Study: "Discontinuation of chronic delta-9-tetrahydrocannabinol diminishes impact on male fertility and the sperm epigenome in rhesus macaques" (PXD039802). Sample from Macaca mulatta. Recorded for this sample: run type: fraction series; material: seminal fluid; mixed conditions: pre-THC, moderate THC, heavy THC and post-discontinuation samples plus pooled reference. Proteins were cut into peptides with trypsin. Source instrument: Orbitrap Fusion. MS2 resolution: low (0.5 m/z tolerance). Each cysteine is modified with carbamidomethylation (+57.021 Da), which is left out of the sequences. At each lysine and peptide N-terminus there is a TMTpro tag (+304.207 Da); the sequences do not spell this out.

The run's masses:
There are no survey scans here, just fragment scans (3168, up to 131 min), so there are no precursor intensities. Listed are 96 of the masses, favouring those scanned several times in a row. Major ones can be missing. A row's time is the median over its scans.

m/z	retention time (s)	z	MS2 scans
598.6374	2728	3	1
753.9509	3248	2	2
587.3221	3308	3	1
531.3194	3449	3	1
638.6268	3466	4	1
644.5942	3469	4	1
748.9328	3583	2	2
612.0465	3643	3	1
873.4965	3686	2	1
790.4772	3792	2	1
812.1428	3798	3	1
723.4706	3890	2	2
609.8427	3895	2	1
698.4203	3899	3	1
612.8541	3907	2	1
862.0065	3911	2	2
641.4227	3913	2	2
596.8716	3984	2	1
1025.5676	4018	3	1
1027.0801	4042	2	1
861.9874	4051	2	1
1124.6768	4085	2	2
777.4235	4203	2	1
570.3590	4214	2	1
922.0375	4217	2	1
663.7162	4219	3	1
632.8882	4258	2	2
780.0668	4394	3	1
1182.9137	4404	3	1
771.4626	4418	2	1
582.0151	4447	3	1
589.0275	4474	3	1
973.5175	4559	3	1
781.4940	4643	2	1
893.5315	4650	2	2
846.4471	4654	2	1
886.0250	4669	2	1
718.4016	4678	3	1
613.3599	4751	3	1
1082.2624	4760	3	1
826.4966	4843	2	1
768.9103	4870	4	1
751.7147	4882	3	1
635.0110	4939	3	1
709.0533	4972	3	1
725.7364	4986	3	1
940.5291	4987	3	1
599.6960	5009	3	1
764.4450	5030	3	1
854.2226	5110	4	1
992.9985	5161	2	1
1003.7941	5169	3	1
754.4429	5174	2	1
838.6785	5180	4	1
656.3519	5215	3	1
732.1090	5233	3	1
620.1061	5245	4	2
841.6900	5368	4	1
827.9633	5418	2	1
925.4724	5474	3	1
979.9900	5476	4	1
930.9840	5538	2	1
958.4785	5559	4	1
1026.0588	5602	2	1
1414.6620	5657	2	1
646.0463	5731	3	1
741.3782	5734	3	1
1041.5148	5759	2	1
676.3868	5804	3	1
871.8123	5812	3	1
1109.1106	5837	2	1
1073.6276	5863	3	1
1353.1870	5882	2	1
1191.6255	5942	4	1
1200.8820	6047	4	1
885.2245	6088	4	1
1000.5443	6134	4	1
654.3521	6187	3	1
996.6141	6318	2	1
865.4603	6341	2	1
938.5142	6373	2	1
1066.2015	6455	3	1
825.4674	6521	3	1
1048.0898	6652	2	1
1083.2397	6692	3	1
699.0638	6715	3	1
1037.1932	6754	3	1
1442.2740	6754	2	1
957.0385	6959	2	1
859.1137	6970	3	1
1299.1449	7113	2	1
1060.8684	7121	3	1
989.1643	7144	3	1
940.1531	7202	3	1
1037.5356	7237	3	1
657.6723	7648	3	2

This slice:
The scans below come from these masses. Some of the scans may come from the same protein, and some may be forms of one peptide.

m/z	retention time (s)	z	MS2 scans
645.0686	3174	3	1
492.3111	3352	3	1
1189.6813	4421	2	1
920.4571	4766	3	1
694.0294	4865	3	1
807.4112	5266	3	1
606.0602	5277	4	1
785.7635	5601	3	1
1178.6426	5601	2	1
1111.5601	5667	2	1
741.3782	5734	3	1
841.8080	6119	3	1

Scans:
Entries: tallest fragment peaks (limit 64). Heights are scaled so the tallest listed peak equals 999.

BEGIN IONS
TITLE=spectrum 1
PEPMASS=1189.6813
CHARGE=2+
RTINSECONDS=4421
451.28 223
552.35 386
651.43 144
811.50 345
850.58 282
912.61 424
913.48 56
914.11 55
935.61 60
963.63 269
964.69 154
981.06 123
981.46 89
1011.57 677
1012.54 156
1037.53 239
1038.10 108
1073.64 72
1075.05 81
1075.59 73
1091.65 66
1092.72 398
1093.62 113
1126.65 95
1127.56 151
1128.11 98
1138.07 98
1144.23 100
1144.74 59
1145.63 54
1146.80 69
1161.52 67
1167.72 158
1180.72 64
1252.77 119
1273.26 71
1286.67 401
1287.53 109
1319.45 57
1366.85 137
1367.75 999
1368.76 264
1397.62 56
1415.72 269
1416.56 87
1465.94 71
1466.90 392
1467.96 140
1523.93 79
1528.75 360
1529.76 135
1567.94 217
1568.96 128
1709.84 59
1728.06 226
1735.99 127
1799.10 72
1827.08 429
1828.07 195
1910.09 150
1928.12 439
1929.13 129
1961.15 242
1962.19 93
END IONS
Peptide call: LKLECDVTCVTK
ID confidence: 99%
Peak assignments: 451.28 (y1); 552.35 (y2); 651.43 (y3); 811.50 (y4); 912.61 (y5); 1011.57 (y6); 1126.65 (y7); 1286.67 (y8); 1415.72 (y9); 1528.75 (y10); 1961.15 (y11); 981.06 (y11++); 850.58 (b2); 963.63 (b3); 1092.72 (b4); 1252.77 (b5); 1367.75 (b6); 1466.90 (b7); 1567.94 (b8); 1728.06 (b9); 1827.08 (b10); 914.11 (b10++); 1928.12 (b11); 1397.62 (y9-H2O); 1075.59 (b4-NH3); 1709.84 (b9-H2O); 1910.09 (b11-H2O); 935.61 (a3); 1799.10 (a10); 1180.72 (parent-H2O++); 913.48 (y5 13C); 964.69 (b3 13C); 1012.54 (y6 13C); 1093.62 (b4 13C); 1287.53 (y8 13C); 1368.76 (b6 13C); 1416.56 (y9 13C); 1467.96 (b7 13C); 1529.76 (y10 13C); 1568.96 (b8 13C); 1828.07 (b10 13C); 1929.13 (b11 13C); 1962.19 (y11 13C)

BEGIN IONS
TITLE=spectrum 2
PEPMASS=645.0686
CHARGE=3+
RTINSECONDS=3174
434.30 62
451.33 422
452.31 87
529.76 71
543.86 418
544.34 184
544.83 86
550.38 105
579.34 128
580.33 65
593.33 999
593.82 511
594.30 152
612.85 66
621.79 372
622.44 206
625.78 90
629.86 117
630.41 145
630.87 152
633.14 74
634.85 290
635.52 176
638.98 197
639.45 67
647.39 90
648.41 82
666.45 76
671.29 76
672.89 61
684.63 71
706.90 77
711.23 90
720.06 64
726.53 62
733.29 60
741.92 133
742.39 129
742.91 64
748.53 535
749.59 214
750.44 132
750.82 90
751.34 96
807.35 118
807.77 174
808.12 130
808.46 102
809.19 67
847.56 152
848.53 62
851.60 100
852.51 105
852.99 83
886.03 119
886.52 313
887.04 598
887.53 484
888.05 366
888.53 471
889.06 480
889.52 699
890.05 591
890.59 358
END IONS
Peptide call: EKGYVTPVK
ID confidence: 99%
Peak assignments: 451.33 (y1); 550.38 (y2); 647.39 (y3); 748.53 (y4); 847.56 (y5); 543.86 (b4++); 593.33 (b5++); 630.41 (y3-NH3); 452.31 (y1 13C); 749.59 (y4 13C)

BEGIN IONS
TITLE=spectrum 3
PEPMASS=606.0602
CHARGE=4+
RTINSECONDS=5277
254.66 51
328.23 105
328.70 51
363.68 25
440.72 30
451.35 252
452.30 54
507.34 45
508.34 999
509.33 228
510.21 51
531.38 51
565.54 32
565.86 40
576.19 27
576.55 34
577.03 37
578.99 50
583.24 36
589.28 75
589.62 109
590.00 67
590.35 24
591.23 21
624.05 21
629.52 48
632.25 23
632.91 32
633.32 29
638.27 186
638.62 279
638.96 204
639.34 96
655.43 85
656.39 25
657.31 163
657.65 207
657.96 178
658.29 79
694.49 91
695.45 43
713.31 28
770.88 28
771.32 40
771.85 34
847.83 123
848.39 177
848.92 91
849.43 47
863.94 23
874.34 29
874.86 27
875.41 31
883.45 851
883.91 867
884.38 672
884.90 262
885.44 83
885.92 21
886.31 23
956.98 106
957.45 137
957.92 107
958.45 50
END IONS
Peptide call: LIYWDCTDHGEAFGK via the M+1 peak
ID confidence: 99%
Peak assignments: 451.35 (y1); 508.34 (y2); 655.43 (y3); 328.23 (y3++); 633.32 (y9++); 770.88 (y11++); 863.94 (y12++); 531.38 (b2); 694.49 (b3); 848.39 (b11++); 883.91 (b12++); 956.98 (b13++); 452.30 (y1 13C); 509.33 (y2 13C); 656.39 (y3 13C); 695.45 (b3 13C)

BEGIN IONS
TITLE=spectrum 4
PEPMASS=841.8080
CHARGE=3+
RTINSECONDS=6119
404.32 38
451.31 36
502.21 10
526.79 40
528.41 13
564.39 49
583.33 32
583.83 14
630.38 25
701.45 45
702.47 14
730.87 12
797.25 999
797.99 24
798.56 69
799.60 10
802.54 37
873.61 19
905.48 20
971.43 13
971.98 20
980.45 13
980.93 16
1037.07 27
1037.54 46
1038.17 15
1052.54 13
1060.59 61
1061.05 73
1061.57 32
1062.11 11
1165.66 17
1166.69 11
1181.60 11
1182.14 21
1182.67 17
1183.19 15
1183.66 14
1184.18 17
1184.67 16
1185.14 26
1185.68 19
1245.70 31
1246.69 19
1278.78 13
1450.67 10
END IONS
Peptide call: VPEFQFLIGDEAATHLK
ID confidence: 99%
Peak assignments: 451.31 (y1); 564.39 (y2); 701.45 (y3); 802.54 (y4); 1245.70 (y9); 1061.05 (y16++); 404.32 (b1); 630.38 (b3); 905.48 (b5); 526.79 (b6++); 1165.66 (b7); 1278.78 (b8); 1037.54 (b16++); 702.47 (y3 13C); 1166.69 (b7 13C); 1246.69 (y9 13C)

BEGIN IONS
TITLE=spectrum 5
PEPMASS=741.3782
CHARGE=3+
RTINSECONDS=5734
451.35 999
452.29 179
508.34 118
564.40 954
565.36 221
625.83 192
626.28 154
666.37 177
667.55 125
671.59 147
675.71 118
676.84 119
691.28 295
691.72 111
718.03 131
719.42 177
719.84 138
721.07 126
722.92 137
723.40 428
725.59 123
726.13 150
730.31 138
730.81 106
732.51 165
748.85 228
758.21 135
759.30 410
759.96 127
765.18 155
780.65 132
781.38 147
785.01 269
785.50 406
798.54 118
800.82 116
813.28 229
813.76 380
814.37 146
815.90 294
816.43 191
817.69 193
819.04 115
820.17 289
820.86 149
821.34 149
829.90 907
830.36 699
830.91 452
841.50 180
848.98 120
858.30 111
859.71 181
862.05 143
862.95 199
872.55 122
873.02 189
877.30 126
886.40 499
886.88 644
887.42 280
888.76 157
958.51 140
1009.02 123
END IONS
Peptide call: NSWGEEWGMGGYIK
ID confidence: 60%
Other possibilities: something else, probability 40%
Peak assignments: 451.35 (y1); 564.40 (y2); 841.50 (y5); 625.83 (b8++); 691.28 (b9++); 719.84 (b10++); 829.90 (b12++); 886.88 (b13++); 452.29 (y1 13C); 565.36 (y2 13C)

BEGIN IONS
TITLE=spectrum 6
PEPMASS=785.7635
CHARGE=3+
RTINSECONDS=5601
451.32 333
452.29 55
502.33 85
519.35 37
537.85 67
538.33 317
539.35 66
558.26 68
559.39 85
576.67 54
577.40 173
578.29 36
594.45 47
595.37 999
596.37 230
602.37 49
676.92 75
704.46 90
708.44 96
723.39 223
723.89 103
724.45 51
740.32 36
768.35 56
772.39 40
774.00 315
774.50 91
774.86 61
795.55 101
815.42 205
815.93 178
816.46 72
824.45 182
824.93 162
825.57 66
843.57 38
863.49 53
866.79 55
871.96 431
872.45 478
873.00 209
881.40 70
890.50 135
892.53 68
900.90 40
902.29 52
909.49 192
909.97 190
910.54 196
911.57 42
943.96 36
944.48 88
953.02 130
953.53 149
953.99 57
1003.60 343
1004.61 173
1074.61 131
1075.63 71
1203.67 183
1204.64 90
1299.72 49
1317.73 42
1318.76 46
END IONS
Peptide call: TLGQWIAENQDSLGSK
ID confidence: 99%
Peak assignments: 451.32 (y1); 538.33 (y2); 595.37 (y3); 708.44 (y4); 795.55 (y5); 910.54 (y6); 676.92 (y10++); 519.35 (b2); 704.46 (b4); 1003.60 (b6); 1074.61 (b7); 1203.67 (b8); 602.37 (b8++); 1317.73 (b9); 723.39 (b10++); 824.45 (b12++); 909.49 (b14++); 953.02 (b15++); 892.53 (y6-H2O); 558.26 (b3-H2O); 1299.72 (b9-H2O); 815.42 (b12-H2O++); 871.96 (b13-H2O++); 943.96 (b15-H2O++); 502.33 (b6++ or b2-NH3); 890.50 (b5 or y13++); 452.29 (y1 13C); 539.35 (y2 13C); 596.37 (y3 13C); 911.57 (y6 13C); 1004.61 (b6 13C); 1075.63 (b7 13C); 1204.64 (b8 13C)

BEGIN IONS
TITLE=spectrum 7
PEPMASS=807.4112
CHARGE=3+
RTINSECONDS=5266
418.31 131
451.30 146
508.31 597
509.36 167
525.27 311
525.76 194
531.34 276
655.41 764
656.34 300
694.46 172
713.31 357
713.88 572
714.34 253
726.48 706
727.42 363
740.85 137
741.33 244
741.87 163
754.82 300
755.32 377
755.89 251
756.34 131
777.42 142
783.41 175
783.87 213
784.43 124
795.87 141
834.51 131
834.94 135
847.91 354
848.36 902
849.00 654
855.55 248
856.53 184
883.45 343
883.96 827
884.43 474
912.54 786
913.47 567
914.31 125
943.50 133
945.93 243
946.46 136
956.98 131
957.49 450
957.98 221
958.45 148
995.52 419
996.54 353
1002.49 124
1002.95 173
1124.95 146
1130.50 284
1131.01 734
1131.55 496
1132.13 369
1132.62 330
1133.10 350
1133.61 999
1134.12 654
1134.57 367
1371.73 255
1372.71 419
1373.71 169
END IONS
Peptide call: LIYWDCTDHGEAFGK
ID confidence: 99%
Peak assignments: 451.30 (y1); 508.31 (y2); 655.41 (y3); 726.48 (y4); 855.55 (y5); 912.54 (y6); 525.27 (y7++); 713.31 (y10++); 418.31 (b1); 531.34 (b2); 694.46 (b3); 995.52 (b5); 1371.73 (b8); 755.32 (b9++); 783.87 (b10++); 848.36 (b11++); 883.45 (b12++); 956.98 (b13++); 509.36 (y2 13C); 656.34 (y3 13C); 727.42 (y4 13C); 913.47 (y6 13C)

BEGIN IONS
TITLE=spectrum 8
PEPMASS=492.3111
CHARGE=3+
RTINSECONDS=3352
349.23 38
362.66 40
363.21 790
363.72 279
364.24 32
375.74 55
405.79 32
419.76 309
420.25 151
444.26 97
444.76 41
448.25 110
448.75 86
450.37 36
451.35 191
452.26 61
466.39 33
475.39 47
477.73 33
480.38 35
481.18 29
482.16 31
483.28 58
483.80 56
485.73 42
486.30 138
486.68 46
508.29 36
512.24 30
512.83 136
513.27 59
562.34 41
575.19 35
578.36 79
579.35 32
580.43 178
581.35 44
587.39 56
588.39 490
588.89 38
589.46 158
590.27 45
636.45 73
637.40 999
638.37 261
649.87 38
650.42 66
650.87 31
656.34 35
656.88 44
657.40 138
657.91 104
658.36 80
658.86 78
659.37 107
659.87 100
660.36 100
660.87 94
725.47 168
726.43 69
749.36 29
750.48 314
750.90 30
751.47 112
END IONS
Peptide call: AVLHIGEK
ID confidence: 99%
Peak assignments: 451.35 (y1); 580.43 (y2); 637.40 (y3); 750.48 (y4); 444.26 (y5++); 475.39 (b2); 588.39 (b3); 725.47 (b4); 363.21 (b4++); 419.76 (b5++); 448.25 (b6++); 512.83 (b7++); 562.34 (y2-H2O); 486.30 (parent-H2O+++); 452.26 (y1 13C); 581.35 (y2 13C); 638.37 (y3 13C); 726.43 (b4 13C)

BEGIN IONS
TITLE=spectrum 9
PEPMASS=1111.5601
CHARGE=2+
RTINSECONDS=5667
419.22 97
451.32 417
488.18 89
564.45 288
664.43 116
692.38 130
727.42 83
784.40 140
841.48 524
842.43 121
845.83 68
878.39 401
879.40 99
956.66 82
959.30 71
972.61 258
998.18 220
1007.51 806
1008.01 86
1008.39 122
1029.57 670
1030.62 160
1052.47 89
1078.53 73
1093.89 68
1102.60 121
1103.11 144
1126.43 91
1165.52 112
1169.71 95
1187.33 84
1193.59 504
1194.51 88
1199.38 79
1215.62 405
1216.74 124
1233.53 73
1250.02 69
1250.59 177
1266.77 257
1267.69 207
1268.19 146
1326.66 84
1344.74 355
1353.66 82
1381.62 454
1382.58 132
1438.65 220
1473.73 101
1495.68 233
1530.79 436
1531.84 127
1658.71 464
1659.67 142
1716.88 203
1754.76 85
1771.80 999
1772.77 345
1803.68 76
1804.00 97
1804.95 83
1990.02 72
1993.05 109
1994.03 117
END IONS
Peptide call: NSWGEEWGMGGYIK
ID confidence: 99%
Peak assignments: 451.32 (y1); 564.45 (y2); 727.42 (y3); 784.40 (y4); 841.48 (y5); 972.61 (y6); 1029.57 (y7); 1215.62 (y8); 1344.74 (y9); 1473.73 (y10); 1530.79 (y11); 1716.88 (y12); 1804.00 (y13); 419.22 (b1); 692.38 (b3); 878.39 (b5); 1007.51 (b6); 1193.59 (b7); 1250.59 (b8); 1381.62 (b9); 1438.65 (b10); 1495.68 (b11); 1658.71 (b12); 1771.80 (b13); 1326.66 (y9-H2O); 488.18 (b2-H2O); 1233.53 (b8-NH3); 1754.76 (b13-NH3); 664.43 (a3); 1353.66 (a9); 1102.60 (parent-H2O++); 842.43 (y5 13C); 879.40 (b5 13C); 1030.62 (y7 13C); 1194.51 (b7 13C); 1216.74 (y8 13C); 1382.58 (b9 13C); 1531.84 (y11 13C); 1659.67 (b12 13C); 1772.77 (b13 13C); 1804.95 (y13 13C)

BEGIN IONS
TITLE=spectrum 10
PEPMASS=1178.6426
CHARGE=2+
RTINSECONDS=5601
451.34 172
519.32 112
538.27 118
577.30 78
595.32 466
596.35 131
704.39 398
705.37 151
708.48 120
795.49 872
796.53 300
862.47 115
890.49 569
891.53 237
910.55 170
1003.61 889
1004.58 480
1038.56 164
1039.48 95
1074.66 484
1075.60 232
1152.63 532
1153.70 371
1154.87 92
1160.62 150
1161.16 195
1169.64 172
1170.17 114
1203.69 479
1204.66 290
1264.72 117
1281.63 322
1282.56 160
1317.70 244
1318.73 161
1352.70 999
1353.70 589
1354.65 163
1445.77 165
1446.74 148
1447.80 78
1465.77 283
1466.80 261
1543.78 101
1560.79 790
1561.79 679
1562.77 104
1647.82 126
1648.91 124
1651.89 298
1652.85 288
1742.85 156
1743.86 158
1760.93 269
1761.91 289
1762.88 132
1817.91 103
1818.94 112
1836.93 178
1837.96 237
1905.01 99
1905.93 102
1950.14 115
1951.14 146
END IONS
Peptide call: TLGQWIAENQDSLGSK via the M+1 peak
ID confidence: 99%
Peak assignments: 451.34 (y1); 538.27 (y2); 595.32 (y3); 708.48 (y4); 795.49 (y5); 910.55 (y6); 1038.56 (y7); 1152.63 (y8); 1281.63 (y9); 1352.70 (y10); 1465.77 (y11); 1651.89 (y12); 1836.93 (y14); 1950.14 (y15); 519.32 (b2); 704.39 (b4); 890.49 (b5); 1003.61 (b6); 1074.66 (b7); 1203.69 (b8); 1317.70 (b9); 1445.77 (b10); 1560.79 (b11); 1647.82 (b12); 1760.93 (b13); 1817.91 (b14); 1905.01 (b15); 1264.72 (y9-NH3); 1543.78 (b11-NH3); 1742.85 (b13-H2O); 862.47 (a5); 596.35 (y3 13C); 705.37 (b4 13C); 796.53 (y5 13C); 891.53 (b5 13C); 1004.58 (b6 13C); 1039.48 (y7 13C); 1075.60 (b7 13C); 1153.70 (y8 13C); 1204.66 (b8 13C); 1282.56 (y9 13C); 1318.73 (b9 13C); 1353.70 (y10 13C); 1446.74 (b10 13C); 1466.80 (y11 13C); 1561.79 (b11 13C); 1648.91 (b12 13C); 1652.85 (y12 13C); 1837.96 (y14 13C); 1905.93 (b15 13C); 1951.14 (y15 13C)

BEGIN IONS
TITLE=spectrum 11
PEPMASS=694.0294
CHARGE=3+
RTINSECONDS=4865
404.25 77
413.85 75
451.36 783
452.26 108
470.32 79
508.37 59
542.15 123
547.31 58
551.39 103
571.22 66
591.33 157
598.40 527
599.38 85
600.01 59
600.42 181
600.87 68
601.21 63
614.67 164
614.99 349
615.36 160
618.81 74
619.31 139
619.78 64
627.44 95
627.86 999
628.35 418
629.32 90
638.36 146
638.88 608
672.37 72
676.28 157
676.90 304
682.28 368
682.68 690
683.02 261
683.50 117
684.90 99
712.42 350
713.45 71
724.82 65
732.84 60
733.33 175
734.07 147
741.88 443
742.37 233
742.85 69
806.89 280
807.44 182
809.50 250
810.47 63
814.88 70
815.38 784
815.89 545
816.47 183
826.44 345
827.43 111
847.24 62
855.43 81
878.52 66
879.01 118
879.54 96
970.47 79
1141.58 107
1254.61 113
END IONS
Peptide call: VFSGCDGNLNNFK
ID confidence: 99%
Peak assignments: 451.36 (y1); 598.40 (y2); 712.42 (y3); 826.44 (y4); 413.85 (y4++); 470.32 (y5++); 404.25 (b1); 551.39 (b2); 638.36 (b3); 855.43 (b5); 970.47 (b6); 1141.58 (b8); 571.22 (b8++); 1254.61 (b9); 627.86 (b9++); 741.88 (b11++); 815.38 (b12++); 809.50 (y4-NH3); 618.81 (b9-H2O++); 732.84 (b11-H2O++); 452.26 (y1 13C); 599.38 (y2 13C); 713.45 (y3 13C); 810.47 (y4-NH3 13C); 827.43 (y4 13C)

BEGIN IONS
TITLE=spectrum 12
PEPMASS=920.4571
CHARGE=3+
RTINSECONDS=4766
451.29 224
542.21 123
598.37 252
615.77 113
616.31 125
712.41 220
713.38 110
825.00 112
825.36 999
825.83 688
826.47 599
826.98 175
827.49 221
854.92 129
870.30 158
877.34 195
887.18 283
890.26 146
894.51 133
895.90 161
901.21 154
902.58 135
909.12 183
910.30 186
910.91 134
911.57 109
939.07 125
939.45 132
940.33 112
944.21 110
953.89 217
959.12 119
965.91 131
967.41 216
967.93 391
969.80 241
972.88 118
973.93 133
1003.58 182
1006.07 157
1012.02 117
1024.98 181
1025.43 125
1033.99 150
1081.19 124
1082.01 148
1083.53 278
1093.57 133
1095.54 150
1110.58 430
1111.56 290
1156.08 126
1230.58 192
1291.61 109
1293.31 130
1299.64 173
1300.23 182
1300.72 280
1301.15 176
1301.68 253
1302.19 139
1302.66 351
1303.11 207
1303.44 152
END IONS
Relative to scan 11, the neutral mass is about 679.28 Da heavier. Shared peaks include scan 11's y1, y2, y3 and y4. Shifted by that mass, divided by the ion's charge: that scan's b1 to 1083.53 (b6 here), b2 to 1230.58 (b7 here), b8++ to 910.91 (b13++ here), b9++ to 967.93 (b14++ here).
Peptide call: RCESFVFSGCDGNLNNFK
ID confidence: 90%
Peak assignments: 451.29 (y1); 598.37 (y2); 712.41 (y3); 826.47 (y4); 939.45 (y5); 1110.58 (y7); 1083.53 (b6); 542.21 (b6++); 1230.58 (b7); 615.77 (b7++); 825.36 (b11++); 910.91 (b13++); 967.93 (b14++); 1093.57 (y7-NH3); 1299.64 (b8-H2O); 713.38 (y3 13C); 1111.56 (y7 13C)

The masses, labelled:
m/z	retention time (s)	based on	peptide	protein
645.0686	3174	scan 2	EKGYVTPVK	CTSL1
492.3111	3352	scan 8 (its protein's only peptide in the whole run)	AVLHIGEK	SERPINA7 (rests on one peptide)
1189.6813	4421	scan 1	LKLECDVTCVTK	SPINT4
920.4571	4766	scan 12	RCESFVFSGCDGNLNNFK	SPINT4
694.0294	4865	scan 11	VFSGCDGNLNNFK	SPINT4
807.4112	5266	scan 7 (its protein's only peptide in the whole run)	LIYWDCTDHGEAFGK	Binder of sperm protein homolog 1 (A0A5F8AV76) (rests on one peptide)
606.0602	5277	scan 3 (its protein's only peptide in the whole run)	LIYWDCTDHGEAFGK via the M+1 peak	Binder of sperm protein homolog 1 (A0A5F8AV76) (rests on one peptide)
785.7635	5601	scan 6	TLGQWIAENQDSLGSK	MPI
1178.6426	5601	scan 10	TLGQWIAENQDSLGSK via the M+1 peak	MPI
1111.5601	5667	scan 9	NSWGEEWGMGGYIK	CTSL1
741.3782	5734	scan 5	NSWGEEWGMGGYIK (uncertain)	CTSL1, if the peptide is right
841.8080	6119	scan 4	VPEFQFLIGDEAATHLK	MPI

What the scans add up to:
- Scans 1, 11 and 12: 3 peptides of Serine peptidase inhibitor, Kunitz type 4 (SPINT4, F7E004). These scans cover residues 65-94 of its 101 residues.
- Scans 2 and 9: 2 peptides of Cathepsin L1 preproprotein (CTSL1, H9EX37). These scans cover residues 122-130 and 300-313 of its 333 residues. Scan 5 may belong here too.
- Scans 4, 6 and 10: 2 peptides of Mannose-6-phosphate isomerase (MPI, G7MYC5). These scans cover residues 70-85 and 164-180 of its 423 residues.